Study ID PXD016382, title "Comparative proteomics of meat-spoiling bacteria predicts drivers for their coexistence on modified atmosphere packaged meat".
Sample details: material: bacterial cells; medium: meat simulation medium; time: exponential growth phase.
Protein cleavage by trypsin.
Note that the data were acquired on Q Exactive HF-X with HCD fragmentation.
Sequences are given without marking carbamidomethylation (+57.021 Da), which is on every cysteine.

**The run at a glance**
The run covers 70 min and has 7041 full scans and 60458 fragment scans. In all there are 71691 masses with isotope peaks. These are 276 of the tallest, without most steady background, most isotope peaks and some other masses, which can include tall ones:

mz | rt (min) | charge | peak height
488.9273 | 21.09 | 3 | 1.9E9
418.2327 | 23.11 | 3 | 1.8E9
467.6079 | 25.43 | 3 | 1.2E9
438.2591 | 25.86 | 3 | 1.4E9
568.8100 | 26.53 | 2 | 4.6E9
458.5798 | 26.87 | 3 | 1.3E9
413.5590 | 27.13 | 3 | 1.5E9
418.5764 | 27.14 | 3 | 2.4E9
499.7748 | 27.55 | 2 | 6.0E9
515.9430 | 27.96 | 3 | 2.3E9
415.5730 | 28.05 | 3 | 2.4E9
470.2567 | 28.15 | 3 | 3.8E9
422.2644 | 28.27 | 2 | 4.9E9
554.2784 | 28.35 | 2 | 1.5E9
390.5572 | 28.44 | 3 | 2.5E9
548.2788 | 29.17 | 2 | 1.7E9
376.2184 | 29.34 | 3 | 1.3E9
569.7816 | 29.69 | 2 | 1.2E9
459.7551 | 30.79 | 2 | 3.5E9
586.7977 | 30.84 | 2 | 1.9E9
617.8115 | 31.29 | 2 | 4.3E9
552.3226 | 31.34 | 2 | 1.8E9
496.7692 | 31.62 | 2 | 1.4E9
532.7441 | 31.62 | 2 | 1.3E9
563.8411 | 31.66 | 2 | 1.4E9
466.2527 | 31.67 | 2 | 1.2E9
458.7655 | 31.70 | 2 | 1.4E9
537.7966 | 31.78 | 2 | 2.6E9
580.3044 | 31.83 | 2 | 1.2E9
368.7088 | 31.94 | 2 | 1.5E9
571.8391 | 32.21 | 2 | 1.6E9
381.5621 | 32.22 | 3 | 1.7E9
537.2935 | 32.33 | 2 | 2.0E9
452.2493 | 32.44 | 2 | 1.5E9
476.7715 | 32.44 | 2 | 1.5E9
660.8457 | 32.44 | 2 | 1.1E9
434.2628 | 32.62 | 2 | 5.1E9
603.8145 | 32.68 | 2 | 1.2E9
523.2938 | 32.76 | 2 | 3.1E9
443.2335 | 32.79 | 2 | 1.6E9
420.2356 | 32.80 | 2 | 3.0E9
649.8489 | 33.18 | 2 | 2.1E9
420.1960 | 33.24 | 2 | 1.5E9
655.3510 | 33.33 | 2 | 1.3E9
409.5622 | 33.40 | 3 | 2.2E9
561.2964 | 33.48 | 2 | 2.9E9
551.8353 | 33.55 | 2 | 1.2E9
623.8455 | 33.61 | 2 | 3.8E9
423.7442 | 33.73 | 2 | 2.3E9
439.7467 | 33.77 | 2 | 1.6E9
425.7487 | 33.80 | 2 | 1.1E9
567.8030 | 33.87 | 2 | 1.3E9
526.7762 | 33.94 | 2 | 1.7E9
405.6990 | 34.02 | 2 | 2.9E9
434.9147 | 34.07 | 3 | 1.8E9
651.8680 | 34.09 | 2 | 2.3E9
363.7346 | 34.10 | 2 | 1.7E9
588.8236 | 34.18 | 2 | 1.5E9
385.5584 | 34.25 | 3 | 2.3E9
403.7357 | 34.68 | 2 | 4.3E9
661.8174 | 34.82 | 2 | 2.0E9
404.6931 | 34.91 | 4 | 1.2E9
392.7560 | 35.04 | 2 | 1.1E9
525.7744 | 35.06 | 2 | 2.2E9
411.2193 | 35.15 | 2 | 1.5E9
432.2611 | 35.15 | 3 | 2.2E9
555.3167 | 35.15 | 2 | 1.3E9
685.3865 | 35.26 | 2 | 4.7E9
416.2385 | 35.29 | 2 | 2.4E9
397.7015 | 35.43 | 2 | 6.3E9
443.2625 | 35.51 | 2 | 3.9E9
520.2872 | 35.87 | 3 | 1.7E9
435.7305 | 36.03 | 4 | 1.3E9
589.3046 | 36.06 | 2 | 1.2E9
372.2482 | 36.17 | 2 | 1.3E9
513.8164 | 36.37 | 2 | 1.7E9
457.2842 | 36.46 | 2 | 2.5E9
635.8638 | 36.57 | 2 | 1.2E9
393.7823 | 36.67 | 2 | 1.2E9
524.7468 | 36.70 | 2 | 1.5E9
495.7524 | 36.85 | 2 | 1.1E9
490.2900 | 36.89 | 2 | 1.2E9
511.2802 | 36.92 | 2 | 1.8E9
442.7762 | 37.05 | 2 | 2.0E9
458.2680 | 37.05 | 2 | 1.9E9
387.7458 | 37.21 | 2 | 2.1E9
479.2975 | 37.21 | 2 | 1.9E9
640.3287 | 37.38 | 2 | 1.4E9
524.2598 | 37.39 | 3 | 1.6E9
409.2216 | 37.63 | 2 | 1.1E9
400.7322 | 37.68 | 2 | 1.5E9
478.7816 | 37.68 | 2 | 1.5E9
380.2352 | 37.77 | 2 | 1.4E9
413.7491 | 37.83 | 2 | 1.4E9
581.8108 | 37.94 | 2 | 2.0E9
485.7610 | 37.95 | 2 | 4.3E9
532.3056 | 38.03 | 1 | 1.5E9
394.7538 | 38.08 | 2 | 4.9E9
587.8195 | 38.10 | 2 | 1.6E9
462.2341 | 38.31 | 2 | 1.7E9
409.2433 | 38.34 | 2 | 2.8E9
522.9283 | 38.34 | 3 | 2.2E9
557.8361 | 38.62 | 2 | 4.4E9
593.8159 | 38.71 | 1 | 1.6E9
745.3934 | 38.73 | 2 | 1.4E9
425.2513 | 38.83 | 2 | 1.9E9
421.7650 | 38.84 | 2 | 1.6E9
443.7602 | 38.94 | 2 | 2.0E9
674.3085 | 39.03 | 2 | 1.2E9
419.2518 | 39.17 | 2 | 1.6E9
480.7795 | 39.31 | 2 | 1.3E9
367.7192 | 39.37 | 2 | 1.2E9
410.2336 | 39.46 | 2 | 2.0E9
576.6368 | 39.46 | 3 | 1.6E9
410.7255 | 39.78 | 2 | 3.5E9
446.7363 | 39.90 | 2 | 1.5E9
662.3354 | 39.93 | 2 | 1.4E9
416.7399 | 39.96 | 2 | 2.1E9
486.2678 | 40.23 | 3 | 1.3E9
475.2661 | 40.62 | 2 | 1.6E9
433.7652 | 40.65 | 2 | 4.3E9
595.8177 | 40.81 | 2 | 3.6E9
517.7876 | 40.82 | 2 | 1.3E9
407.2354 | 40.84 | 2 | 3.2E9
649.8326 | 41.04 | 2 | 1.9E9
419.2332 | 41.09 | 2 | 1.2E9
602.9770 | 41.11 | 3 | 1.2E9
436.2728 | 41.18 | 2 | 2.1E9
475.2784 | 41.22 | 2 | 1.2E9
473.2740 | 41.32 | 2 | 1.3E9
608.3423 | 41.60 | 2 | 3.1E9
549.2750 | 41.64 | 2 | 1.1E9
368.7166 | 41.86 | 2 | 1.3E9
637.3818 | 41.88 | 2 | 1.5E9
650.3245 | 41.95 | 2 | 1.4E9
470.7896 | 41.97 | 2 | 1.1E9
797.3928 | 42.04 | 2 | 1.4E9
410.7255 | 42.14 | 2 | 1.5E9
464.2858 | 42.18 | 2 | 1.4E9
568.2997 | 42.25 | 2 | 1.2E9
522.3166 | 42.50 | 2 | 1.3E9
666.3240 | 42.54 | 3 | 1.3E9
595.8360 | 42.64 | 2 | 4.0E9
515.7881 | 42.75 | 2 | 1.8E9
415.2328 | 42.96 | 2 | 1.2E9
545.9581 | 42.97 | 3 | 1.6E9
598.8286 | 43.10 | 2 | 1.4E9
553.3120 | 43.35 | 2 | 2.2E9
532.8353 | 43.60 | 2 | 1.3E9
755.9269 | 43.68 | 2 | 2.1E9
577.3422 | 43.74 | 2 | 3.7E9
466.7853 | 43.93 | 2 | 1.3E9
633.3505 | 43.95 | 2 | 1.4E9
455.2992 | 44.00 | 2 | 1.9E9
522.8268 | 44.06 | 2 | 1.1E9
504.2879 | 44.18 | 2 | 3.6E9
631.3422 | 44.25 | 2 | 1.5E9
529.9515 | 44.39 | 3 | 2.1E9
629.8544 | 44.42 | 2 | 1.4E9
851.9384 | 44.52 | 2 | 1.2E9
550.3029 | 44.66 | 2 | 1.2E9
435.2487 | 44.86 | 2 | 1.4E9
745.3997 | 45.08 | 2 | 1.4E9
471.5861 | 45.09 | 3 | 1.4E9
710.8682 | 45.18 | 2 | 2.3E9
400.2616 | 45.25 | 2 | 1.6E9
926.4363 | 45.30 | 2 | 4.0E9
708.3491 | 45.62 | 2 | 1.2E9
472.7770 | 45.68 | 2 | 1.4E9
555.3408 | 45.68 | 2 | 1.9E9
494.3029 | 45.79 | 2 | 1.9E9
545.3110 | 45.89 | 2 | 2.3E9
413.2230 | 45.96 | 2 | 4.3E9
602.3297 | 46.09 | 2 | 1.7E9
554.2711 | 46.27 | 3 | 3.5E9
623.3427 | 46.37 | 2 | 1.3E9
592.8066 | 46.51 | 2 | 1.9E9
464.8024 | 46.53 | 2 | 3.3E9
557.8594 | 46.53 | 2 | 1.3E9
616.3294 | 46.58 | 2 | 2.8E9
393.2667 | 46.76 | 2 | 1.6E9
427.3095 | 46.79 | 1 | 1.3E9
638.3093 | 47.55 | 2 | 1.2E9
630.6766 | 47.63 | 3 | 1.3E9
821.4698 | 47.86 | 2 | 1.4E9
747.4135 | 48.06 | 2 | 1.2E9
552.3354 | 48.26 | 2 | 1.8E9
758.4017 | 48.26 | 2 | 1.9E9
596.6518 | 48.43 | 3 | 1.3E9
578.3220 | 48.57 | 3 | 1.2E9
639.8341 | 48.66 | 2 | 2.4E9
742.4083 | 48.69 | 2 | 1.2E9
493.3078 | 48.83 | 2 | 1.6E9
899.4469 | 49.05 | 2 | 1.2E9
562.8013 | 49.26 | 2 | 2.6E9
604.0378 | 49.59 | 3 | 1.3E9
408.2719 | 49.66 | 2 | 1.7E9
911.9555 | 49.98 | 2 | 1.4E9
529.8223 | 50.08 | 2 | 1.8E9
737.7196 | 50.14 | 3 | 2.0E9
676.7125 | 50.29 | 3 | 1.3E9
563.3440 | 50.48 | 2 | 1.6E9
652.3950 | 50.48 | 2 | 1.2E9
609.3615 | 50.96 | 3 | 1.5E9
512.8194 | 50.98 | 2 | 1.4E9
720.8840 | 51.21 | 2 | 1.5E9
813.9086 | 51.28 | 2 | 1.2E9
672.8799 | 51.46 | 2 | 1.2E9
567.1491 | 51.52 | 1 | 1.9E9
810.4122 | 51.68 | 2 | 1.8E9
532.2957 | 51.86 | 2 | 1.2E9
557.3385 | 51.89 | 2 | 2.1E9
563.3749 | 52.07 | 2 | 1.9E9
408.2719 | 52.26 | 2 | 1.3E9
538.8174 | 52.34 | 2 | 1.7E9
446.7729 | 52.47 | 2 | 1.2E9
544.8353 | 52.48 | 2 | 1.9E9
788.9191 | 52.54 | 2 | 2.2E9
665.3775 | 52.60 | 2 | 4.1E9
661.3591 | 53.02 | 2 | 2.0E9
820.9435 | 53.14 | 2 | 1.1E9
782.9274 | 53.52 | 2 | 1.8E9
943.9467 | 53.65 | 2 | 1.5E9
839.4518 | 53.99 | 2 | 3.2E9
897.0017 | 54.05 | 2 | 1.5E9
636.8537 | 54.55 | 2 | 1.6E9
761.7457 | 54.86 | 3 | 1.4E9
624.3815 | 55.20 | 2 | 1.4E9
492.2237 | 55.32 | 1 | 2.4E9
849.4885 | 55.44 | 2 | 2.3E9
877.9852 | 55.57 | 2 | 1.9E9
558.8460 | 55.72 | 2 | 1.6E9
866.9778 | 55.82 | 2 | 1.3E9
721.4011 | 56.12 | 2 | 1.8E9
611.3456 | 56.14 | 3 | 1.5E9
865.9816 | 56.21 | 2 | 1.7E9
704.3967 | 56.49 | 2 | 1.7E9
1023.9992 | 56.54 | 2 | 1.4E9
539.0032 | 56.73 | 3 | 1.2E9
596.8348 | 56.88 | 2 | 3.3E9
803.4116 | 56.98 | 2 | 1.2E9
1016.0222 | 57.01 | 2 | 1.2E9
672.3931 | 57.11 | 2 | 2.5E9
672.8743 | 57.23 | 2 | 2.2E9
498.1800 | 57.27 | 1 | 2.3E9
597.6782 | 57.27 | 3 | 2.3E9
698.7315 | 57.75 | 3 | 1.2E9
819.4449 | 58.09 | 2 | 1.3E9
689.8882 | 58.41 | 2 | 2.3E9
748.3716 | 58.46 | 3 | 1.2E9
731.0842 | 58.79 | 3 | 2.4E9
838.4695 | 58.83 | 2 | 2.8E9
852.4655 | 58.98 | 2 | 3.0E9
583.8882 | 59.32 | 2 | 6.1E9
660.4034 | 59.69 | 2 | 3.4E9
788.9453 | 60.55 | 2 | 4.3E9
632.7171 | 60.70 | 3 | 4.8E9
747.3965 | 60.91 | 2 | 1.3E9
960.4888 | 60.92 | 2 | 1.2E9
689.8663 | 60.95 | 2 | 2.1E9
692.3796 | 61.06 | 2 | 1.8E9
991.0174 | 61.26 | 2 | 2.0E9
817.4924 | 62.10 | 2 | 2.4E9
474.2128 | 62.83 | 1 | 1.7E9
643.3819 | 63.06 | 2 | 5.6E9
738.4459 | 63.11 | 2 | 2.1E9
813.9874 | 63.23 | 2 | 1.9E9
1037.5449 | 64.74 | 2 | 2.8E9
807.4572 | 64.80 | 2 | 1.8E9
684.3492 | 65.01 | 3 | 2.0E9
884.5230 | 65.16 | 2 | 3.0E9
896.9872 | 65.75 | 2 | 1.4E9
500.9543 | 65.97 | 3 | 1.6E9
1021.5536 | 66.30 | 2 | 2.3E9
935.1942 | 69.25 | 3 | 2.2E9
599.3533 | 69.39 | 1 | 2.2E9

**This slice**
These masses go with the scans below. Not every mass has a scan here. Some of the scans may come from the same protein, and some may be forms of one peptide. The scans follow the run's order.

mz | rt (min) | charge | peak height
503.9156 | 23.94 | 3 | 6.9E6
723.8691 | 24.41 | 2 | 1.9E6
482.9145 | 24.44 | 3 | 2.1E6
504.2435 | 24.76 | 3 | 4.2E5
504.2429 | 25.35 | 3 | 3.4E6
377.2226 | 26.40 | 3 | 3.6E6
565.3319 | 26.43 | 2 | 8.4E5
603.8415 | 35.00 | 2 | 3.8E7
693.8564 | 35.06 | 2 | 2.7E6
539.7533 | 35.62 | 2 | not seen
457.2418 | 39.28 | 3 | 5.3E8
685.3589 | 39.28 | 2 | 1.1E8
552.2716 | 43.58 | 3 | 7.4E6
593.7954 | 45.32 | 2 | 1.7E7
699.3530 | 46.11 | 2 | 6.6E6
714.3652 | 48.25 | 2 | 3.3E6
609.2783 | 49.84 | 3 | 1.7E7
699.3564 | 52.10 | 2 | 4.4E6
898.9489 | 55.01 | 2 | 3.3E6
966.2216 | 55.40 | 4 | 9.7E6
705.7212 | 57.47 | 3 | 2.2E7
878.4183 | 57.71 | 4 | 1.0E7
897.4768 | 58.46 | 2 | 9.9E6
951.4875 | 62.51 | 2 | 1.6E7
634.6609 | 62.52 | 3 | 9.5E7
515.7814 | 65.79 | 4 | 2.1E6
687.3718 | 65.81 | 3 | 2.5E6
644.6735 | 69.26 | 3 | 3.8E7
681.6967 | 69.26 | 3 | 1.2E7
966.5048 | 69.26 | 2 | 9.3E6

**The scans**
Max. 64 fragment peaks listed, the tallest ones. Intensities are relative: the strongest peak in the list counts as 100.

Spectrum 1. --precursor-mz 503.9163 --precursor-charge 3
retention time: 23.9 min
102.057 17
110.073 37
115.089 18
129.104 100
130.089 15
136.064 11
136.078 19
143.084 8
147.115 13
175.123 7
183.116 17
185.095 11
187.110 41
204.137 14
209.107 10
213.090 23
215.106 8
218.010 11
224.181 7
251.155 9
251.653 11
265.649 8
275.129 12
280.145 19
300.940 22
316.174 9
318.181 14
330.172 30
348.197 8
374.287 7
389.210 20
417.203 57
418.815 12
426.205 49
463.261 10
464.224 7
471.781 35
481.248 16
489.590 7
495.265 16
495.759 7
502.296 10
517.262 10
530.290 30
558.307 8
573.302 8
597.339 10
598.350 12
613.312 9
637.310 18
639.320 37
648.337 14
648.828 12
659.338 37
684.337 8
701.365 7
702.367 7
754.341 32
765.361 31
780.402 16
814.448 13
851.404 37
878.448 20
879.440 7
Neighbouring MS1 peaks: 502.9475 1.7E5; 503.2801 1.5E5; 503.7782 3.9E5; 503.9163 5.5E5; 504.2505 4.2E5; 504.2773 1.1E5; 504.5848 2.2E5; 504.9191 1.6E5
Proposed sequence: AAHHIEPDGTYNGK, 99%
Source protein: Large ribosomal subunit protein bL32 (rpmF, A0A1D2L3M6)
Ion assignments: [(147.115, "y1"), (204.137, "y2"), (318.181, "y3"), (481.248, "y4"), (639.320, "y6"), (754.341, "y7"), (851.404, "y8"), (426.205, "y8++"), (684.337, "y12++"), (143.084, "b2"), (280.145, "b3"), (417.203, "b4"), (209.107, "b4++"), (530.290, "b5"), (265.649, "b5++"), (659.338, "b6"), (330.172, "b6++"), (129.104, "y1-H2O"), (130.089, "y1-NH3"), (187.110, "y2-NH3"), (464.224, "y4-NH3"), (115.089, "a2"), (389.210, "a4"), (502.296, "a5"), (185.095, "int(PD-CO)"), (213.090, "int(PD)"), (251.155, "int(HI)"), (275.129, "int(HH)"), (517.262, "int(HHIE)"), (102.057, "immonium E"), (110.073, "immonium H"), (136.078, "immonium Y")]

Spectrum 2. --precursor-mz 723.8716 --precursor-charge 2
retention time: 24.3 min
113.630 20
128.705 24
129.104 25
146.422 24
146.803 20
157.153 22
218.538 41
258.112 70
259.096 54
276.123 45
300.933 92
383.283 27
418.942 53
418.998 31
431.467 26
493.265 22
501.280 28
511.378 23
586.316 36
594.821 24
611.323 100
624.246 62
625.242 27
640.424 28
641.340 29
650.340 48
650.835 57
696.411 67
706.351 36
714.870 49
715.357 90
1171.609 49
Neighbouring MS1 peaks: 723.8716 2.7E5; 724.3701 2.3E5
Proposed sequence: RIIKEESEGEQE, 99%
Source protein: Heme ABC transporter (BTBSAS_50025, A0A1D2K446)
Ion assignments: [(276.123, "y2"), (383.283, "b3"), (511.378, "b4"), (640.424, "b5"), (1171.609, "b10"), (586.316, "b10++"), (650.340, "b11++"), (258.112, "y2-H2O"), (259.096, "y2-NH3"), (641.340, "b11-H2O++"), (714.870, "precursor-H2O++"), (715.357, "precursor-NH3++")]

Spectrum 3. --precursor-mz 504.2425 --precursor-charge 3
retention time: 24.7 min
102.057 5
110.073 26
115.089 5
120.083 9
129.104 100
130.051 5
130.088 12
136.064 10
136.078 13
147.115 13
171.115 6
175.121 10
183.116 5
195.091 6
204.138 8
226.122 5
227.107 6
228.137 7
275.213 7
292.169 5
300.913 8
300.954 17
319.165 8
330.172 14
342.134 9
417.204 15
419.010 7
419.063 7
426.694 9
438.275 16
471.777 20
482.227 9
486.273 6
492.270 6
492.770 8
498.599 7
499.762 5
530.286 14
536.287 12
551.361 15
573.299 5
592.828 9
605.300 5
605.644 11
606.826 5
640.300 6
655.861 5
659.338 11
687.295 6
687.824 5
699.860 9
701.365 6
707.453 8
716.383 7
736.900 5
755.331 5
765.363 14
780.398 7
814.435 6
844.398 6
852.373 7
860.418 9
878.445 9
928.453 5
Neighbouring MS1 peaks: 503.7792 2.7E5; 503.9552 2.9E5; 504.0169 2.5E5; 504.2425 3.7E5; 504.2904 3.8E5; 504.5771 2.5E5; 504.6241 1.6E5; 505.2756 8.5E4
Relative to scan 1, this peptide measures about 0.98 Da heavier. The peaks in common include that scan's b4, b5, b6, b6++, y1 and y2. Moved by the same mass: that scan's y3 to 319.165, y4 to 482.227, y6 to 640.300, y7 to 755.331, y8 to 852.373.
Proposed sequence: AAHHIEPDGTYN[Deamidated]GK, 98%
Source protein: Large ribosomal subunit protein bL32 (rpmF, A0A1D2L3M6)
Ion assignments: [(147.115, "y1"), (204.138, "y2"), (319.165, "y3"), (482.227, "y4"), (640.300, "y6"), (755.331, "y7"), (852.373, "y8"), (426.694, "y8++"), (417.204, "b4"), (530.286, "b5"), (659.338, "b6"), (330.172, "b6++"), (928.453, "b9"), (129.104, "y1-H2O"), (130.088, "y1-NH3"), (115.089, "a2"), (342.134, "int(EPD)"), (102.057, "immonium E"), (110.073, "immonium H"), (136.078, "immonium Y")]

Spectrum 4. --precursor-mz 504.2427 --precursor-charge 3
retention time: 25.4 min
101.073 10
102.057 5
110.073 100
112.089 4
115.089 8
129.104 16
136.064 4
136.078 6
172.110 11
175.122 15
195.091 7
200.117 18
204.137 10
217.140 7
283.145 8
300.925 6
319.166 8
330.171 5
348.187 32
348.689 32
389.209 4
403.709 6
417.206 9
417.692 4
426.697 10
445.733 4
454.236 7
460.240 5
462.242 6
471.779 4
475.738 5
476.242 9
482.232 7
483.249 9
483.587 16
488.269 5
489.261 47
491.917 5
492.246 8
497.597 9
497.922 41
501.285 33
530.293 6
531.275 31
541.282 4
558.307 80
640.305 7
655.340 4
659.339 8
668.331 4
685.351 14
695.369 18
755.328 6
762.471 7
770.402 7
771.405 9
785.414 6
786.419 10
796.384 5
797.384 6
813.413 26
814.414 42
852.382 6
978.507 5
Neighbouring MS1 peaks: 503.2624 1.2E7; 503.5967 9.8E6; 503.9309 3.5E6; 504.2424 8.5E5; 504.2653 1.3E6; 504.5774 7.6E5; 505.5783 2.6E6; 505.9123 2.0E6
The same precursor as scan 3. Shared peaks include scan 3's b6++, y2, y3, y4, y6, y7, y8 and y8++.
Proposed sequence: AAHHIEPDGTYN[Deamidated]GK, 90%
Source protein: Large ribosomal subunit protein bL32 (rpmF, A0A1D2L3M6)
Ion assignments: [(204.137, "y2"), (319.166, "y3"), (482.232, "y4"), (640.305, "y6"), (755.328, "y7"), (852.382, "y8"), (426.697, "y8++"), (417.206, "b4"), (530.293, "b5"), (659.339, "b6"), (330.171, "b6++"), (129.104, "y1-H2O"), (417.692, "y8-H2O++"), (115.089, "a2"), (389.209, "a4"), (102.057, "immonium E"), (110.073, "immonium H"), (136.078, "immonium Y")]

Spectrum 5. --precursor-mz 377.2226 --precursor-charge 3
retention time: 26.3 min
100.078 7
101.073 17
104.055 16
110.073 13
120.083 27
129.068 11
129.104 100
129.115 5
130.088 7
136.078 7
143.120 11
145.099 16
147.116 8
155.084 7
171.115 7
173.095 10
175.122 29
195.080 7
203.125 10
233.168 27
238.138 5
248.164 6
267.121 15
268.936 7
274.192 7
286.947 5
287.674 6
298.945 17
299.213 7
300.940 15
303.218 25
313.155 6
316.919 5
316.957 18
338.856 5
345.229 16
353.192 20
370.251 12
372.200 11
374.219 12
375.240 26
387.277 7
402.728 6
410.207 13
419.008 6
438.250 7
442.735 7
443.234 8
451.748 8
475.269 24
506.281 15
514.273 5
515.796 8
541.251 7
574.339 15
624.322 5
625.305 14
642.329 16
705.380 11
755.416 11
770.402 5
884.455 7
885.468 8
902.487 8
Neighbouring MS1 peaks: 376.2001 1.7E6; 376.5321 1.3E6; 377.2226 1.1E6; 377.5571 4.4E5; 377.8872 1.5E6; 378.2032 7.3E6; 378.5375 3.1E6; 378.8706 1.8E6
Proposed sequence: VKFIQEHTK, 99%
Source protein: DegV family protein (CNY62_10915, A0A1D2KZS7)
Ion assignments: [(147.116, "y1"), (248.164, "y2"), (514.273, "y4"), (642.329, "y5"), (755.416, "y6"), (902.487, "y7"), (451.748, "y7++"), (515.796, "y8++"), (129.104, "y1-H2O"), (130.088, "y1-NH3"), (624.322, "y5-H2O"), (625.305, "y5-NH3"), (313.155, "y5-NH3++"), (443.234, "y7-NH3++"), (101.073, "immonium Q"), (110.073, "immonium H"), (120.083, "immonium F")]
Apparently also in the isolation window: KAVAQQMTVR [z=3] - y1 175.122, y2 274.192, b3 299.213, b4 370.251, y3 375.240, y4 506.281

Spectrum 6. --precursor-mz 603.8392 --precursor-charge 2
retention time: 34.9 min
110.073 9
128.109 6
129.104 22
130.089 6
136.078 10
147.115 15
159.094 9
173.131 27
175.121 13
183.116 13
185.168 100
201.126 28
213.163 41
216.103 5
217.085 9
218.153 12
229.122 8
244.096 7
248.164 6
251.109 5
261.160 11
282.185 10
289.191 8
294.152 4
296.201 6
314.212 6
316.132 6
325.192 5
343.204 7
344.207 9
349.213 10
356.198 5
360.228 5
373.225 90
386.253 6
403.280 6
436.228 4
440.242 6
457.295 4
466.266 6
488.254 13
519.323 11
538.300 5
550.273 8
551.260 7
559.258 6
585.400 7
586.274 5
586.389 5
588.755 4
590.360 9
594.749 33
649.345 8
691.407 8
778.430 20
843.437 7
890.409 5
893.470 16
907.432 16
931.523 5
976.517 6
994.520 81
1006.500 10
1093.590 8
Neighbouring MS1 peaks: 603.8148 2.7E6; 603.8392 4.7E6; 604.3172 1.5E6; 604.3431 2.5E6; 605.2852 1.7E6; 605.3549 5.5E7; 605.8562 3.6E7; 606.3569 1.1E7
Proposed sequence: IVTDSTAGLTTK, 99%
Source protein: DegV family protein (CNY62_10915, A0A1D2KZS7)
Ion assignments: [(147.115, "y1"), (248.164, "y2"), (349.213, "y3"), (519.323, "y5"), (590.360, "y6"), (691.407, "y7"), (893.470, "y9"), (994.520, "y10"), (1093.590, "y11"), (213.163, "b2"), (314.212, "b3"), (129.104, "y1-H2O"), (130.089, "y1-NH3"), (976.517, "y10-H2O"), (296.201, "b3-H2O"), (185.168, "a2"), (343.204, "int(TAGL)")]
Apparently also in the isolation window: VTVEEVNAAM[Oxidation]K [z=2] - b2 201.126, y2 294.152, y4 436.228, y5 550.273, y6 649.345, y8 907.432, y9 1006.500

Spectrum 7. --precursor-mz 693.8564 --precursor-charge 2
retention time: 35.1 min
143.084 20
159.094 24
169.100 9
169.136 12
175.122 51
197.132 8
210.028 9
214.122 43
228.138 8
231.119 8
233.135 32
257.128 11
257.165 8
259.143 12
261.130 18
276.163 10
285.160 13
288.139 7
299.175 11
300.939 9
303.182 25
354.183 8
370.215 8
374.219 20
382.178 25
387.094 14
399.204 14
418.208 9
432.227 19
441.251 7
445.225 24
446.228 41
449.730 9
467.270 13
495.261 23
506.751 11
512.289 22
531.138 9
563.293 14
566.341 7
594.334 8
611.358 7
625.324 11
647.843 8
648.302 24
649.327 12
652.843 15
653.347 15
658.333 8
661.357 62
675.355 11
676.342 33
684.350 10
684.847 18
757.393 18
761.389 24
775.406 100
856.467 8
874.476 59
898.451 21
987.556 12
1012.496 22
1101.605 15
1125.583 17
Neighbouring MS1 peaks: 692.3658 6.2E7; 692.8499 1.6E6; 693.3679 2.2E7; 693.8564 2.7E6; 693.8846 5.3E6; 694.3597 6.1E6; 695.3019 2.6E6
Proposed sequence: M[Oxidation]ILNHLTDEQR via the M+1 peak, 99%
Source protein: Probable DNA-directed RNA polymerase subunit delta (rpoE, A0A1D2LST6)
Ion assignments: [(175.122, "y1"), (303.182, "y2"), (432.227, "y3"), (648.302, "y5"), (761.389, "y6"), (898.451, "y7"), (449.730, "y7++"), (1012.496, "y8"), (506.751, "y8++"), (1125.583, "y9"), (563.293, "y9++"), (261.130, "b2"), (374.219, "b3"), (625.324, "b5"), (197.132, "b2-CH4SO"), (233.135, "a2"), (661.357, "precursor-CH4SO++"), (684.350, "precursor-H2O++"), (684.847, "precursor-NH3++")]

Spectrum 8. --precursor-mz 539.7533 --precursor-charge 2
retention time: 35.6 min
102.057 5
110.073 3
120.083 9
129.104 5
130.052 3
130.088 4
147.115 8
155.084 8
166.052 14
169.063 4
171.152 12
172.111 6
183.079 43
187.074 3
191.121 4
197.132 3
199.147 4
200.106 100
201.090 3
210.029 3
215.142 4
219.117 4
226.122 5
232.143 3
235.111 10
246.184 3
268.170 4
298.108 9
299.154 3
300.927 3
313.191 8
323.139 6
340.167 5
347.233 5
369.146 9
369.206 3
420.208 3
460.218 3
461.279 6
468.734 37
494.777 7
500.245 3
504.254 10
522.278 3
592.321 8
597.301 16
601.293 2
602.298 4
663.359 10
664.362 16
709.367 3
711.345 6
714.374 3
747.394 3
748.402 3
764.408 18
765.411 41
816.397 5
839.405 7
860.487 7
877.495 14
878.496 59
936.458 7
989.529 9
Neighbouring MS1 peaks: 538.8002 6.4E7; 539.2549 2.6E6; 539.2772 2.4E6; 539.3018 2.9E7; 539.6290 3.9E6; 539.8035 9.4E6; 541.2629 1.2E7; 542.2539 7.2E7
Proposed sequence: TADGAGWESGK, 25%
Source protein: WxL domain-containing protein (RAK27_15040, A0AAW9K913, Carnobacterium maltaromaticum), if the peptide is right
Ion assignments: [(147.115, "y1"), (420.208, "y4"), (130.088, "y1-NH3"), (155.084, "b2-H2O")]

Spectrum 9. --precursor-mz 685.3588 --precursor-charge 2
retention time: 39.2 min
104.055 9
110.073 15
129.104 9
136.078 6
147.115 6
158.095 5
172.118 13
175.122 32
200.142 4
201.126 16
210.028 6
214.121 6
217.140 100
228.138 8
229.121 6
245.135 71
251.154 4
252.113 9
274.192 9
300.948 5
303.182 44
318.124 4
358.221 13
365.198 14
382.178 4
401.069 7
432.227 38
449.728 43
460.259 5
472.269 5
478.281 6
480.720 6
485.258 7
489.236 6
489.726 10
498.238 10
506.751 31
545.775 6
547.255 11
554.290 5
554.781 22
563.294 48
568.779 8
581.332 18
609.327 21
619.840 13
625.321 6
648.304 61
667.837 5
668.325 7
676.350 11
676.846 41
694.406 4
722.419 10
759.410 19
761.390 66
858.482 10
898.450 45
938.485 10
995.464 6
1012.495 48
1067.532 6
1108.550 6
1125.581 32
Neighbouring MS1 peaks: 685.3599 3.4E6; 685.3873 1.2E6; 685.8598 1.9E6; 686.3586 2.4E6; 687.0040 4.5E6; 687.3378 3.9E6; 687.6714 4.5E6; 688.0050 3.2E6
Proposed sequence: MILNHLTDEQR, 99%
Source protein: Probable DNA-directed RNA polymerase subunit delta (rpoE, A0A1D2LST6)
Ion assignments: [(175.122, "y1"), (303.182, "y2"), (432.227, "y3"), (547.255, "y4"), (648.304, "y5"), (761.390, "y6"), (898.450, "y7"), (449.728, "y7++"), (1012.495, "y8"), (506.751, "y8++"), (1125.581, "y9"), (563.294, "y9++"), (619.840, "y10++"), (245.135, "b2"), (358.221, "b3"), (472.269, "b4"), (609.327, "b5"), (722.419, "b6"), (938.485, "b8"), (1067.532, "b9"), (158.095, "y1-NH3"), (995.464, "y8-NH3"), (498.238, "y8-NH3++"), (1108.550, "y9-NH3"), (554.290, "y9-H2O++"), (554.781, "y9-NH3++"), (217.140, "a2"), (581.332, "a5"), (676.350, "precursor-H2O++"), (676.846, "precursor-NH3++"), (200.142, "int(LN-CO)"), (228.138, "int(LN)"), (251.154, "int(HL)"), (252.113, "int(NH)"), (365.198, "int(LNH)"), (478.281, "int(ILNH)"), (104.055, "immonium M"), (110.073, "immonium H")]

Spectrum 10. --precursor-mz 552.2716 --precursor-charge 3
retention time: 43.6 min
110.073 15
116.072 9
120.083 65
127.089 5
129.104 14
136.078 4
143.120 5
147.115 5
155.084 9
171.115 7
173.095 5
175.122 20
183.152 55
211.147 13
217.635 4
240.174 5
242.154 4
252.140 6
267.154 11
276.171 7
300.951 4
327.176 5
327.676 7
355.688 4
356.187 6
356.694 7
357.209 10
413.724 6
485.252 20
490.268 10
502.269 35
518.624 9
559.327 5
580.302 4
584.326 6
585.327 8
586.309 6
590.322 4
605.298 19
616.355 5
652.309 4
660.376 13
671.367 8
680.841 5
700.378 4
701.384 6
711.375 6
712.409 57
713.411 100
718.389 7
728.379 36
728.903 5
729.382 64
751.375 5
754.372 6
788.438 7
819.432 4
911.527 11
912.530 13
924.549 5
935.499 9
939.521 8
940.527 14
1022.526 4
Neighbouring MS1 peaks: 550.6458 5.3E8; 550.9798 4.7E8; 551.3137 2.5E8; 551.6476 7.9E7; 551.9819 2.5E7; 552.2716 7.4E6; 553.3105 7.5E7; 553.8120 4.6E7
Proposed sequence: FFNSHFEGVTENVK, 90%
Source protein: DegV family protein (CNY62_10915, A0A1D2KZS7)
Ion assignments: [(147.115, "y1"), (590.322, "y5"), (1022.526, "y9"), (580.302, "y10++"), (680.841, "y12++"), (754.372, "y13++"), (129.104, "y1-H2O"), (729.382, "y7-NH3"), (267.154, "a2"), (110.073, "immonium H"), (120.083, "immonium F")]

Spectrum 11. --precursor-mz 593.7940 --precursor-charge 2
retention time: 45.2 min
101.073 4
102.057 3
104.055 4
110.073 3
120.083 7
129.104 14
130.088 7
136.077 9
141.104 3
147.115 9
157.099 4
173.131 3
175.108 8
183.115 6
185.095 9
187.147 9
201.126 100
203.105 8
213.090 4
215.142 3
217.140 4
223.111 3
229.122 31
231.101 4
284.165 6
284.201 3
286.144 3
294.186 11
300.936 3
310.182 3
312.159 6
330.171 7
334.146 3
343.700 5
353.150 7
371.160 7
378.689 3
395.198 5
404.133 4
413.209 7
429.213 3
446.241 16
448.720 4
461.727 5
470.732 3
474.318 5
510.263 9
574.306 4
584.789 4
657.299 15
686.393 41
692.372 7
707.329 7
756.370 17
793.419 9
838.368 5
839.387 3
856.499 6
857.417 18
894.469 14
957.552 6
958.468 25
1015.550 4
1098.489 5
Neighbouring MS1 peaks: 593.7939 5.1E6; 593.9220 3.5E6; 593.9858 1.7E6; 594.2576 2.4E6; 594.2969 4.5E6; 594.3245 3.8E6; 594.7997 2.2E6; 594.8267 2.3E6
Proposed sequence: DLTTVM[Oxidation]SEFK, 99%
Source protein: Probable DNA-directed RNA polymerase subunit delta (rpoE, A0A1D2LST6)
Ion assignments: [(147.115, "y1"), (294.186, "y2"), (510.263, "y4"), (657.299, "y5"), (756.370, "y6"), (378.689, "y6++"), (857.417, "y7"), (429.213, "y7++"), (958.468, "y8"), (229.122, "b2"), (330.171, "b3"), (129.104, "y1-H2O"), (130.088, "y1-NH3"), (692.372, "y6-CH4SO"), (793.419, "y7-CH4SO"), (894.469, "y8-CH4SO"), (470.732, "y8-H2O++"), (312.159, "b3-H2O"), (413.209, "b4-H2O"), (201.126, "a2"), (584.789, "precursor-H2O++"), (175.108, "int(TT-CO)"), (185.095, "int(TT-H2O)"), (187.147, "int(LT-CO)"), (203.105, "int(TT)"), (215.142, "int(LT)"), (334.146, "int(VM[Oxidation]S)"), (102.057, "immonium E"), (104.055, "immonium M"), (120.083, "immonium F")]

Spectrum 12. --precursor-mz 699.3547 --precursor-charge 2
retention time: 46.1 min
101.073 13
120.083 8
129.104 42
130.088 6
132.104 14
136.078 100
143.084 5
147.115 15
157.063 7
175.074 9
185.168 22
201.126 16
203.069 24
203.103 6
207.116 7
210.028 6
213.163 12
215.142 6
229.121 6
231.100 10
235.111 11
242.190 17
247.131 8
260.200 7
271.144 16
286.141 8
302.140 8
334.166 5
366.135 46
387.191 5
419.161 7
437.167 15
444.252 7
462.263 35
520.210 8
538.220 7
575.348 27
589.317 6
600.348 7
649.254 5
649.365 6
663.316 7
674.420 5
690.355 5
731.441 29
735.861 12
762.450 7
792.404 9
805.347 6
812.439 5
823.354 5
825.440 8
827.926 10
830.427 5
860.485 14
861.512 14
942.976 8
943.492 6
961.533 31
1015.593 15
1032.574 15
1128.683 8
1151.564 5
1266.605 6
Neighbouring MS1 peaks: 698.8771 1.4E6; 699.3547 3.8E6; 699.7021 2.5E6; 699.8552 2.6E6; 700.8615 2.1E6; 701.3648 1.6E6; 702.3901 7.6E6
Proposed sequence: SDYATEGVLKSDI, 99%
Source protein: Tautomerase (ywhB, A0A1D2KNE5)
Ion assignments: [(132.104, "y1"), (247.131, "y2"), (334.166, "y3"), (462.263, "y4"), (575.348, "y5"), (674.420, "y6"), (731.441, "y7"), (860.485, "y8"), (961.533, "y9"), (1032.574, "y10"), (203.069, "b2"), (366.135, "b3"), (538.220, "b5"), (823.354, "b8"), (1266.605, "b12"), (229.121, "y2-H2O"), (444.252, "y4-H2O"), (589.317, "y11-H2O++"), (419.161, "b4-H2O"), (520.210, "b5-H2O"), (649.254, "b6-H2O"), (805.347, "b8-H2O"), (175.074, "a2"), (185.168, "int(VL-CO)"), (203.103, "int(TE-CO)"), (207.116, "int(YA-CO)"), (213.163, "int(VL)"), (231.100, "int(TE)"), (235.111, "int(YA)"), (242.190, "int(LK)"), (286.141, "int(EGV)"), (302.140, "int(ATE)"), (387.191, "int(TEGV)"), (136.078, "immonium Y")]

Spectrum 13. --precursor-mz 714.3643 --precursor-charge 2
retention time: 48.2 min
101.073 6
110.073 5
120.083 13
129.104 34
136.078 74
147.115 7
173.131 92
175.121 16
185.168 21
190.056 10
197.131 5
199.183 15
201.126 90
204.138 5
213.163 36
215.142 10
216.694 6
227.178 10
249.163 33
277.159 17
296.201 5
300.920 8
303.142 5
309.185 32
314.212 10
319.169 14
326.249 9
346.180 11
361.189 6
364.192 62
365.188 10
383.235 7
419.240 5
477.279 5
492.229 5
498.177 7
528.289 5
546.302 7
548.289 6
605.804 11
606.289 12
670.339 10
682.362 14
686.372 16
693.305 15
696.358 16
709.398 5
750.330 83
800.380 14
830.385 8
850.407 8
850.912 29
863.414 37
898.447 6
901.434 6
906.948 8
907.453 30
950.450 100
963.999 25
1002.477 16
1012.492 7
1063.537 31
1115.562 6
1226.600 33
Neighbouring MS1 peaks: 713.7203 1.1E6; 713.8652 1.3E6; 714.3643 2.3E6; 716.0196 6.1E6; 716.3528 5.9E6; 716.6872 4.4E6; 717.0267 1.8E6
Relative to scan 9, this peptide measures about 58.01 Da heavier. Shared peaks include that scan's y1, y7 and y8. Moved by the same mass: that scan's b2 to 303.142.
Proposed sequence: [Acetyl]-M[Oxidation]ILNHLTDEQR, 90%
Source protein: Probable DNA-directed RNA polymerase subunit delta (rpoE, A0A1D2LST6)
Ion assignments: [(175.121, "y1"), (898.447, "y7"), (1012.492, "y8"), (190.056, "b1"), (303.142, "b2"), (682.362, "precursor-CH4SO++"), (101.073, "immonium Q"), (110.073, "immonium H")]

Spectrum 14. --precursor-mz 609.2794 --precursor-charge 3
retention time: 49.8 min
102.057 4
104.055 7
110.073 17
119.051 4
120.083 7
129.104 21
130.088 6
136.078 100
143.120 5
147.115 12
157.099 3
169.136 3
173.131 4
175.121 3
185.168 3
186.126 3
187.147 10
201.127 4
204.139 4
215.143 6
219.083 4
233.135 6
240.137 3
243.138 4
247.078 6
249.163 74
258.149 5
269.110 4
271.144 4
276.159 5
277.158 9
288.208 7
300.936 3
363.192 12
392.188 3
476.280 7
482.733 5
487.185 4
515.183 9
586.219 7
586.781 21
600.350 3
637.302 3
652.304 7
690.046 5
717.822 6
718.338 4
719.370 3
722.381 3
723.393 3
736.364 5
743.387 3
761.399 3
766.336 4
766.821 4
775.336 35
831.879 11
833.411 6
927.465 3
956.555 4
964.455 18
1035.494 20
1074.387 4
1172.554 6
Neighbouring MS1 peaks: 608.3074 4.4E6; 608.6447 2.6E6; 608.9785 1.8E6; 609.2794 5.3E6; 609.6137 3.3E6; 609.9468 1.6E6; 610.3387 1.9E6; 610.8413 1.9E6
Proposed sequence: YIDMMHAMNNELSEK, 99%
Source protein: DegV family protein (CNY62_10915, A0A1D2KZS7)
Ion assignments: [(147.115, "y1"), (276.159, "y2"), (363.192, "y3"), (476.280, "y4"), (719.370, "y6"), (833.411, "y7"), (964.455, "y8"), (482.733, "y8++"), (1035.494, "y9"), (1172.554, "y10"), (586.781, "y10++"), (652.304, "y11++"), (717.822, "y12++"), (775.336, "y13++"), (831.879, "y14++"), (277.158, "b2"), (392.188, "b3"), (129.104, "y1-H2O"), (130.088, "y1-NH3"), (258.149, "y2-H2O"), (766.336, "y13-H2O++"), (249.163, "a2"), (173.131, "int(LS-CO)"), (201.127, "int(LS)"), (215.143, "int(EL-CO)"), (219.083, "int(DM-CO)"), (243.138, "int(EL)"), (247.078, "int(DM)"), (269.110, "int(MH)"), (515.183, "int(DMMH)"), (102.057, "immonium E"), (104.055, "immonium M"), (110.073, "immonium H"), (136.078, "immonium Y")]

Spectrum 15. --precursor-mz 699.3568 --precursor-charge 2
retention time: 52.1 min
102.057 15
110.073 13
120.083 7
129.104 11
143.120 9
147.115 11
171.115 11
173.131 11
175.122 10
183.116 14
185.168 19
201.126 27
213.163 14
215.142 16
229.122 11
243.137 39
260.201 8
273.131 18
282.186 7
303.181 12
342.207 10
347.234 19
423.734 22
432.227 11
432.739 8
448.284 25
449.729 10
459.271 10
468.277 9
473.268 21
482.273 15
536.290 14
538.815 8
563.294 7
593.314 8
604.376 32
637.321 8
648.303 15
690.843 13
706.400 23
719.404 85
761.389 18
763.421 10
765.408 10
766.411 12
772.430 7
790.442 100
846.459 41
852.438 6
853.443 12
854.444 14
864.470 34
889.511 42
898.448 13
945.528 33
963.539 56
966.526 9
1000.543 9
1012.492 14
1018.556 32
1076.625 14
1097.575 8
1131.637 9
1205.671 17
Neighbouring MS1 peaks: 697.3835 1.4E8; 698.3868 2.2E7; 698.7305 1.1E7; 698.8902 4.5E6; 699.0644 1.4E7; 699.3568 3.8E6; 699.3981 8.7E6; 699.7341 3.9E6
Proposed sequence: [Formyl]-MILNHLTDEQR, 35%
Source protein: Probable DNA-directed RNA polymerase subunit delta (rpoE, A0A1D2LST6), if the peptide is right
Ion assignments: [(175.122, "y1"), (303.181, "y2"), (432.227, "y3"), (648.303, "y5"), (761.389, "y6"), (898.448, "y7"), (449.729, "y7++"), (1012.492, "y8"), (563.294, "y9++"), (273.131, "b2"), (637.321, "b5"), (690.843, "precursor-NH3++"), (102.057, "immonium E"), (110.073, "immonium H")]

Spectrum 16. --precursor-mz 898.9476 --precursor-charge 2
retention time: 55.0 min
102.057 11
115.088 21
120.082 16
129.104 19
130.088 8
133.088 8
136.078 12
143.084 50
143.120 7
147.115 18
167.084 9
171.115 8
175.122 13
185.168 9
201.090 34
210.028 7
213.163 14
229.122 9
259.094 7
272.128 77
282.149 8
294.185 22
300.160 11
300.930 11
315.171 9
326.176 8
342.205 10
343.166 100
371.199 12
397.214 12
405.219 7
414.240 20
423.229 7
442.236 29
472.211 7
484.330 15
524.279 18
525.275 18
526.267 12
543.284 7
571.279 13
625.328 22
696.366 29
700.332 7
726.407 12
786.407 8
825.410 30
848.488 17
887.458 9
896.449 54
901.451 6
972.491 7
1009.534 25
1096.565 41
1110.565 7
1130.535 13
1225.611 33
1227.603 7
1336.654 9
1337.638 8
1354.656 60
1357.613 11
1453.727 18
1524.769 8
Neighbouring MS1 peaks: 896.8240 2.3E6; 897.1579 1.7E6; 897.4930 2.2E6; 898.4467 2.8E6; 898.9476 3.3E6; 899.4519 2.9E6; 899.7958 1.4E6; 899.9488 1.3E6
Proposed sequence: no peptide assigned

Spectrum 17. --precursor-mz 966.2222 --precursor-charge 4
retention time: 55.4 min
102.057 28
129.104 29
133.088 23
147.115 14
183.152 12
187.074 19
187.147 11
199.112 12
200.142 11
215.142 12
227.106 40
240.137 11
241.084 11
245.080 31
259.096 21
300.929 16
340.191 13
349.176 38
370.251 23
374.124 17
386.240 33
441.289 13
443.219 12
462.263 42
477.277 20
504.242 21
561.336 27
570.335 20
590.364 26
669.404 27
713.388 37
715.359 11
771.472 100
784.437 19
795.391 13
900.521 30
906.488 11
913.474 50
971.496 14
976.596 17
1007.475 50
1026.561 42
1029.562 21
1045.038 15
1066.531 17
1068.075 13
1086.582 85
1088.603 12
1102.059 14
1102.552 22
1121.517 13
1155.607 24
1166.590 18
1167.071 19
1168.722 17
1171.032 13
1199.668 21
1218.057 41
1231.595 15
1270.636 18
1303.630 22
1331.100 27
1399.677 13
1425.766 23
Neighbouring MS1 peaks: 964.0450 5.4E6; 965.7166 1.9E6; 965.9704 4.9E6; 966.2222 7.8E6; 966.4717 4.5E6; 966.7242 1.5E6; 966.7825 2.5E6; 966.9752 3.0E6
Proposed sequence: KAAVAEVDEIEDEEEDFEEKEPELGEEPIVLSDK via the M+2 peak, 99%
Source protein: Probable DNA-directed RNA polymerase subunit delta (rpoE, A0A1D2LST6)
Ion assignments: [(147.115, "y1"), (349.176, "y3"), (462.263, "y4"), (561.336, "y5"), (771.472, "y7"), (386.240, "y7++"), (900.521, "y8"), (1029.562, "y9"), (1086.582, "y10"), (1199.668, "y11"), (1425.766, "y13"), (713.388, "y13++"), (906.488, "y16++"), (1102.059, "y19++"), (200.142, "b2"), (370.251, "b4"), (441.289, "b5"), (570.335, "b6"), (669.404, "b7"), (784.437, "b8"), (913.474, "b9"), (1026.561, "b10"), (1155.607, "b11"), (1270.636, "b12"), (1399.677, "b13"), (1218.057, "b21++"), (1331.100, "b23++"), (129.104, "y1-H2O"), (187.074, "int(GE)"), (199.112, "int(EP-CO)"), (227.106, "int(EP)"), (241.084, "int(EE-H2O)"), (245.080, "int(DE)"), (259.096, "int(EE)"), (340.191, "int(PEL)"), (374.124, "int(EDE)"), (102.057, "immonium E"), (1102.552, "y19++ 13C")]

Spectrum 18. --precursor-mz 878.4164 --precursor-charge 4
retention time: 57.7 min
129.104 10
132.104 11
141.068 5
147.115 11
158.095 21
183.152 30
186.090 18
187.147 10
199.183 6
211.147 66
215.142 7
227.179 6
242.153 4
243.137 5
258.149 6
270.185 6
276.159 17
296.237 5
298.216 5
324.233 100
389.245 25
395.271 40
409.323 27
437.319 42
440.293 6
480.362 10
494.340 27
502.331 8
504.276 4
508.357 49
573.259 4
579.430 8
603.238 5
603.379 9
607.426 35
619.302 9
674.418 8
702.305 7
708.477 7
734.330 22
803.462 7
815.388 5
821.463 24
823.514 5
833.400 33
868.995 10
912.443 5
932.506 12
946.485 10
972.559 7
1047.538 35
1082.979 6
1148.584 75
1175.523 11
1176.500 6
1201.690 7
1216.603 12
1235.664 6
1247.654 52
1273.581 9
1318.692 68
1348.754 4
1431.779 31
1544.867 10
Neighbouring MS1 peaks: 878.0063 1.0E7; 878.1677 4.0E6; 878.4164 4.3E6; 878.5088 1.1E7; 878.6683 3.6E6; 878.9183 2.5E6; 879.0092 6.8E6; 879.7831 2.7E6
Proposed sequence: NADDDDIDGDLKDHLPDGIEGELTIVDDKDEI via the M+1 peak, 90%
Source protein: Probable DNA-directed RNA polymerase subunit delta (rpoE, A0A1D2LST6)
Ion assignments: [(132.104, "y1"), (504.276, "y4"), (619.302, "y5"), (734.330, "y6"), (833.400, "y7"), (946.485, "y8"), (1047.538, "y9"), (186.090, "b2"), (1175.523, "b22++"), (243.137, "y2-H2O"), (815.388, "y7-H2O"), (1273.581, "b24-H2O++"), (158.095, "a2")]

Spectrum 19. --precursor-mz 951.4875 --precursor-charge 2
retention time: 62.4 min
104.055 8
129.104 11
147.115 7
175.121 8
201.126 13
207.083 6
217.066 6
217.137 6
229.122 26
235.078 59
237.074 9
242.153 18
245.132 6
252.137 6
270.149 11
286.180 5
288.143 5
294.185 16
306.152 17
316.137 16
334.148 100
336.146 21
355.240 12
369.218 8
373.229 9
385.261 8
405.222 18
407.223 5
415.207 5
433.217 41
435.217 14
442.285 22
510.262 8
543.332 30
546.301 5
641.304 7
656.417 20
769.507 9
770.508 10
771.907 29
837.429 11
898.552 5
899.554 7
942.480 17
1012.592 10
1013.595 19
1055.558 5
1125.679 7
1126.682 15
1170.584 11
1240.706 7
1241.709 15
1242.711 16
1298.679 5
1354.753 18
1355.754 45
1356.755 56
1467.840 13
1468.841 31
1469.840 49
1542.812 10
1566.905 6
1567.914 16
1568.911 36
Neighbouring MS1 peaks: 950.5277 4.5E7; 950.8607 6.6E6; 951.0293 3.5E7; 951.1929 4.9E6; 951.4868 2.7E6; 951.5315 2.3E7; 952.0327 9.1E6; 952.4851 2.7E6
Compared with scan 11, the neutral mass is about 715.39 Da heavier. Shared peaks include that scan's y1, y2 and y4.
Proposed sequence: EVMPFKDLTTVMSEFK, 99%
Source protein: Probable DNA-directed RNA polymerase subunit delta (rpoE, A0A1D2LST6)
Ion assignments: [(147.115, "y1"), (294.185, "y2"), (510.262, "y4"), (641.304, "y5"), (1055.558, "y9"), (1170.584, "y10"), (1298.679, "y11"), (1542.812, "y13"), (771.907, "y13++"), (837.429, "y14++"), (229.122, "b2"), (129.104, "y1-H2O"), (405.222, "y3-H2O"), (201.126, "a2"), (942.480, "precursor-H2O++"), (104.055, "immonium M")]

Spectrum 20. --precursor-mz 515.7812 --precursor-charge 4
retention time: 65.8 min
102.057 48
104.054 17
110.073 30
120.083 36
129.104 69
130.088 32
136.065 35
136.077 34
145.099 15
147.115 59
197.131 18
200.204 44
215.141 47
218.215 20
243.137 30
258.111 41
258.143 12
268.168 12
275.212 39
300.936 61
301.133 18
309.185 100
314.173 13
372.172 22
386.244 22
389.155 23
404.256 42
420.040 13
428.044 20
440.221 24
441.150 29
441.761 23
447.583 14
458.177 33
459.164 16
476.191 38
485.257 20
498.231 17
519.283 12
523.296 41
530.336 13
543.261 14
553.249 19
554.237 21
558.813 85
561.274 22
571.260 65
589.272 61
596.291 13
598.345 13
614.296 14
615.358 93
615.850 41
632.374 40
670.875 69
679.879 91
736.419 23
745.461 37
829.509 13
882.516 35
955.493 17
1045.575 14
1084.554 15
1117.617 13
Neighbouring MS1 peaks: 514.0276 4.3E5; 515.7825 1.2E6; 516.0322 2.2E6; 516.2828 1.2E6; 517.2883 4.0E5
Proposed sequence: QEMSLIELAYHILDEKK, 99%
Source protein: Probable DNA-directed RNA polymerase subunit delta (rpoE, A0A1D2LST6)
Ion assignments: [(147.115, "y1"), (275.212, "y2"), (404.256, "y3"), (519.283, "y4"), (632.374, "y5"), (745.461, "y6"), (882.516, "y7"), (441.761, "y7++"), (1045.575, "y8"), (523.296, "y8++"), (558.813, "y9++"), (615.358, "y10++"), (679.879, "y11++"), (736.419, "y12++"), (258.111, "b2"), (389.155, "b3"), (476.191, "b4"), (589.272, "b5"), (129.104, "y1-H2O"), (130.088, "y1-NH3"), (386.244, "y3-H2O"), (670.875, "y11-H2O++"), (458.177, "b4-H2O"), (459.164, "b4-NH3"), (571.260, "b5-H2O"), (561.274, "a5"), (215.141, "int(IE-CO)"), (243.137, "int(IE)"), (301.133, "int(YH)"), (314.173, "int(ELA)"), (372.172, "int(AYH)"), (485.257, "int(LAYH)"), (102.057, "immonium E"), (104.054, "immonium M"), (110.073, "immonium H"), (136.077, "immonium Y")]

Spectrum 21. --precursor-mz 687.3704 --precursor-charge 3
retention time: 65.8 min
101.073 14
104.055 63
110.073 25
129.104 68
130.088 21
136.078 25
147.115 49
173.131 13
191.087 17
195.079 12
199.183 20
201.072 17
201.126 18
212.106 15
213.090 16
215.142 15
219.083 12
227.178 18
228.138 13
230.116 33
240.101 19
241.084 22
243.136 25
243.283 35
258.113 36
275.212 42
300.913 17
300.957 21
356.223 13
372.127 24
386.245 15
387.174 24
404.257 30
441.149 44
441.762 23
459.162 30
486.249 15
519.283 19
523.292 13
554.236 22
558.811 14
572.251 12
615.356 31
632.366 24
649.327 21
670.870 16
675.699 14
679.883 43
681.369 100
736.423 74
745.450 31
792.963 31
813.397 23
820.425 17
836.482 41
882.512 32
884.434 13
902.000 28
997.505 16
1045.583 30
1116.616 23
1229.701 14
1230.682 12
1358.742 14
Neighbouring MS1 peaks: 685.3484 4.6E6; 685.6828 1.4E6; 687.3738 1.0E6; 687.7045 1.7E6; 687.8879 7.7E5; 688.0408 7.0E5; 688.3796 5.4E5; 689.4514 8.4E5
Same neutral mass as scan 20, at another charge and at about the same time. The peaks in common include that scan's y7, y7++, y8, y8++, y9++, y10++, y11++ and y12++.
Proposed sequence: QEMSLIELAYHILDEKK, 99%
Source protein: Probable DNA-directed RNA polymerase subunit delta (rpoE, A0A1D2LST6)
Ion assignments: [(147.115, "y1"), (275.212, "y2"), (404.257, "y3"), (519.283, "y4"), (632.366, "y5"), (745.450, "y6"), (882.512, "y7"), (441.762, "y7++"), (1045.583, "y8"), (523.292, "y8++"), (1116.616, "y9"), (558.811, "y9++"), (1229.701, "y10"), (615.356, "y10++"), (1358.742, "y11"), (679.883, "y11++"), (736.423, "y12++"), (792.963, "y13++"), (836.482, "y14++"), (902.000, "y15++"), (258.113, "b2"), (129.104, "y1-H2O"), (130.088, "y1-NH3"), (386.245, "y3-H2O"), (670.870, "y11-H2O++"), (240.101, "b2-H2O"), (241.084, "b2-NH3"), (372.127, "b3-NH3"), (459.162, "b4-NH3"), (572.251, "b5-NH3"), (813.397, "b7-H2O"), (997.505, "b9-H2O"), (649.327, "b11-H2O++"), (820.425, "b14-NH3++"), (884.434, "b15-H2O++"), (101.073, "a1"), (230.116, "a2"), (681.369, "precursor-H2O+++"), (173.131, "int(SL-CO)"), (191.087, "int(MS-CO)"), (199.183, "int(LI-CO)"), (201.072, "int(MS-H2O)"), (201.126, "int(SL)"), (215.142, "int(IE-CO)"), (219.083, "int(MS)"), (227.178, "int(LI)"), (243.136, "int(IE)"), (356.223, "int(LIE)"), (104.055, "immonium M"), (110.073, "immonium H"), (136.078, "immonium Y")]

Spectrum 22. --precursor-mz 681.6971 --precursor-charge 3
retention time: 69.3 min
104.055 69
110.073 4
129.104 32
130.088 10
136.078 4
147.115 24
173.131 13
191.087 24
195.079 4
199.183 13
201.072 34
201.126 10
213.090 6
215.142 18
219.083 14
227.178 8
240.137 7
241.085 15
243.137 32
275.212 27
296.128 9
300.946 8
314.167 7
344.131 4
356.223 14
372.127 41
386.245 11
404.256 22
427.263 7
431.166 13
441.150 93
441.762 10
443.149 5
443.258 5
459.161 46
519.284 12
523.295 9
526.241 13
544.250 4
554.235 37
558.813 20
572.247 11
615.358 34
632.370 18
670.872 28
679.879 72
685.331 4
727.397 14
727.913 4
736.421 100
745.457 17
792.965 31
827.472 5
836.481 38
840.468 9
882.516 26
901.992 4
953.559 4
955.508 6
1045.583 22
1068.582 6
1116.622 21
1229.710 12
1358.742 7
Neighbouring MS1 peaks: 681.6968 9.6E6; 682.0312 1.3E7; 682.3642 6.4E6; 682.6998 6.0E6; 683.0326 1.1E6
Relative to scan 21, this peptide measures about 17.02 Da lighter. Recurring here: that scan's y9++, y10, y10++, y11, y11++, y12++, y13++ and y14++.
Proposed sequence: [Gln->pyro-Glu]-QEMSLIELAYHILDEKK, 99%
Source protein: Probable DNA-directed RNA polymerase subunit delta (rpoE, A0A1D2LST6)
Ion assignments: [(147.115, "y1"), (275.212, "y2"), (404.256, "y3"), (519.284, "y4"), (632.370, "y5"), (745.457, "y6"), (882.516, "y7"), (441.762, "y7++"), (1045.583, "y8"), (523.295, "y8++"), (1116.622, "y9"), (558.813, "y9++"), (1229.710, "y10"), (615.358, "y10++"), (1358.742, "y11"), (679.879, "y11++"), (736.421, "y12++"), (792.965, "y13++"), (836.481, "y14++"), (241.085, "b2"), (372.127, "b3"), (459.161, "b4"), (572.247, "b5"), (685.331, "b6"), (129.104, "y1-H2O"), (130.088, "y1-NH3"), (386.245, "y3-H2O"), (670.872, "y11-H2O++"), (727.913, "y12-NH3++"), (827.472, "y14-H2O++"), (441.150, "b4-H2O"), (554.235, "b5-H2O"), (213.090, "a2"), (344.131, "a3"), (431.166, "a4"), (544.250, "a5"), (173.131, "int(SL-CO)"), (191.087, "int(MS-CO)"), (199.183, "int(LI-CO)"), (201.072, "int(MS-H2O)"), (201.126, "int(SL)"), (215.142, "int(IE-CO)"), (219.083, "int(MS)"), (227.178, "int(LI)"), (243.137, "int(IE)"), (356.223, "int(LIE)"), (427.263, "int(IELA)"), (443.258, "int(SLIE)"), (104.055, "immonium M"), (110.073, "immonium H"), (136.078, "immonium Y")]

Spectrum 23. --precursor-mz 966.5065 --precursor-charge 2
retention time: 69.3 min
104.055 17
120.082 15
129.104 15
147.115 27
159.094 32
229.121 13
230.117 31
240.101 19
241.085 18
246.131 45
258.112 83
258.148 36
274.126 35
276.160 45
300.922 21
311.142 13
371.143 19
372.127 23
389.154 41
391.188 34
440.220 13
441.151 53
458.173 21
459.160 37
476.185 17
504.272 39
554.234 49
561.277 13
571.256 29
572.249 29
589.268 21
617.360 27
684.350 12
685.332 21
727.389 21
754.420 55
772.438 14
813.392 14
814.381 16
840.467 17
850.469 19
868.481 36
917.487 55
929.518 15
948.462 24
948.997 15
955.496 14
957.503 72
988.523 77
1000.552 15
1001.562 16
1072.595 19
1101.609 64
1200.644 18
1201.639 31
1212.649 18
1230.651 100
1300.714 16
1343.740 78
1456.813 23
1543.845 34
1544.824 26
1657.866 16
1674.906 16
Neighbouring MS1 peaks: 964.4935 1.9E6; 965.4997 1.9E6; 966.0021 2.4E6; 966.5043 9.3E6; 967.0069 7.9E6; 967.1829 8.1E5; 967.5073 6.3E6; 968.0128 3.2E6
Against scan 21, this peptide measures about 128.09 Da lighter. Recurring here: scan 21's b2 and y1. Moved by the same mass: that scan's y3 to 276.160 (y2 here), y4 to 391.188 (y3 here), y5 to 504.272 (y4 here), y6 to 617.360 (y5 here), y7 to 754.420 (y6 here).
Proposed sequence: QEMSLIELAYHILDEK, 99%
Source protein: Probable DNA-directed RNA polymerase subunit delta (rpoE, A0A1D2LST6)
Ion assignments: [(147.115, "y1"), (276.160, "y2"), (391.188, "y3"), (504.272, "y4"), (617.360, "y5"), (754.420, "y6"), (917.487, "y7"), (988.523, "y8"), (1101.609, "y9"), (1230.651, "y10"), (1343.740, "y11"), (1456.813, "y12"), (1543.845, "y13"), (772.438, "y13++"), (1674.906, "y14"), (258.112, "b2"), (389.154, "b3"), (476.185, "b4"), (589.268, "b5"), (129.104, "y1-H2O"), (258.148, "y2-H2O"), (1212.649, "y10-H2O"), (1657.866, "y14-NH3"), (240.101, "b2-H2O"), (241.085, "b2-NH3"), (371.143, "b3-H2O"), (372.127, "b3-NH3"), (458.173, "b4-H2O"), (459.160, "b4-NH3"), (571.256, "b5-H2O"), (572.249, "b5-NH3"), (684.350, "b6-H2O"), (685.332, "b6-NH3"), (813.392, "b7-H2O"), (814.381, "b7-NH3"), (230.117, "a2"), (561.277, "a5"), (957.503, "precursor-H2O++"), (229.121, "int(LD)"), (104.055, "immonium M")]

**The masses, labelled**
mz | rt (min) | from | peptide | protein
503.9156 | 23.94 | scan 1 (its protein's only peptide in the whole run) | AAHHIEPDGTYNGK | rpmF (rests on one peptide)
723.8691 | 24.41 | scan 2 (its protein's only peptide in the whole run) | RIIKEESEGEQE | Heme ABC transporter (A0A1D2K446) (rests on one peptide)
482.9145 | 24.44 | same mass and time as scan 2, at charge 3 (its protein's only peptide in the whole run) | RIIKEESEGEQE | Heme ABC transporter (A0A1D2K446) (rests on one peptide)
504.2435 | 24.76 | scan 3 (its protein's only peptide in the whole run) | AAHHIEPDGTYN[Deamidated]GK | rpmF (rests on one peptide)
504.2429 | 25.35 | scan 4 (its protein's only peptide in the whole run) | AAHHIEPDGTYN[Deamidated]GK | rpmF (rests on one peptide)
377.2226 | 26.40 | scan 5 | VKFIQEHTK | DegV family protein (A0A1D2KZS7)
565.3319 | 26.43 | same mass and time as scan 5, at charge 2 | VKFIQEHTK | DegV family protein (A0A1D2KZS7)
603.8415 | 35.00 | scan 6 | IVTDSTAGLTTK | DegV family protein (A0A1D2KZS7)
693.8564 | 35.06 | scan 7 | M[Oxidation]ILNHLTDEQR via the M+1 peak | rpoE
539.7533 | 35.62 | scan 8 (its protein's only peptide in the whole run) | TADGAGWESGK (only a guess) | WxL domain-containing protein (A0AAW9K913), if the peptide is right (rests on one peptide)
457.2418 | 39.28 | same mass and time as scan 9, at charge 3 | MILNHLTDEQR | rpoE
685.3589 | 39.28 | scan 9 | MILNHLTDEQR | rpoE
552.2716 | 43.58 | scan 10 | FFNSHFEGVTENVK | DegV family protein (A0A1D2KZS7)
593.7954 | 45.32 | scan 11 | DLTTVM[Oxidation]SEFK | rpoE
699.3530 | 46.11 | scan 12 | SDYATEGVLKSDI | ywhB
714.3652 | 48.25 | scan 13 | [Acetyl]-M[Oxidation]ILNHLTDEQR | rpoE
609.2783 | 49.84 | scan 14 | YIDMMHAMNNELSEK | DegV family protein (A0A1D2KZS7)
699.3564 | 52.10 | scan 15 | [Formyl]-MILNHLTDEQR (only a guess) | rpoE, if the peptide is right
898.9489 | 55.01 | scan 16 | unknown | -
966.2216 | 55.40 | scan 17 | KAAVAEVDEIEDEEEDFEEKEPELGEEPIVLSDK via the M+2 peak | rpoE
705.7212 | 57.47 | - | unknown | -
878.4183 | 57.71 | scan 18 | NADDDDIDGDLKDHLPDGIEGELTIVDDKDEI via the M+1 peak | rpoE
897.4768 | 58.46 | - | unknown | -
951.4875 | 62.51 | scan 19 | EVMPFKDLTTVMSEFK | rpoE
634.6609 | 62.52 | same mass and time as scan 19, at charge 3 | EVMPFKDLTTVMSEFK | rpoE
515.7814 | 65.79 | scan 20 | QEMSLIELAYHILDEKK | rpoE
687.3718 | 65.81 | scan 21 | QEMSLIELAYHILDEKK | rpoE
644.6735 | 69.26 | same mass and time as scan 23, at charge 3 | QEMSLIELAYHILDEK | rpoE
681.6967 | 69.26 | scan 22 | [Gln->pyro-Glu]-QEMSLIELAYHILDEKK | rpoE
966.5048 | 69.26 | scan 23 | QEMSLIELAYHILDEK | rpoE

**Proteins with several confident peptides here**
- Scans 5, 6, 10 and 14: 4 peptides of DegV family protein (CNY62_10915, A0A1D2KZS7). These scans cover residues 6-17, 147-155 and 211-239 of its 279 residues.
- Scans 7, 9, 11, 13, 17, 18, 19, 20, 21, 22 and 23: 7 peptides of Probable DNA-directed RNA polymerase subunit delta (rpoE, A0A1D2LST6). These scans cover residues 1-44 and 103-168 of its 168 residues. Scan 15 may belong here too.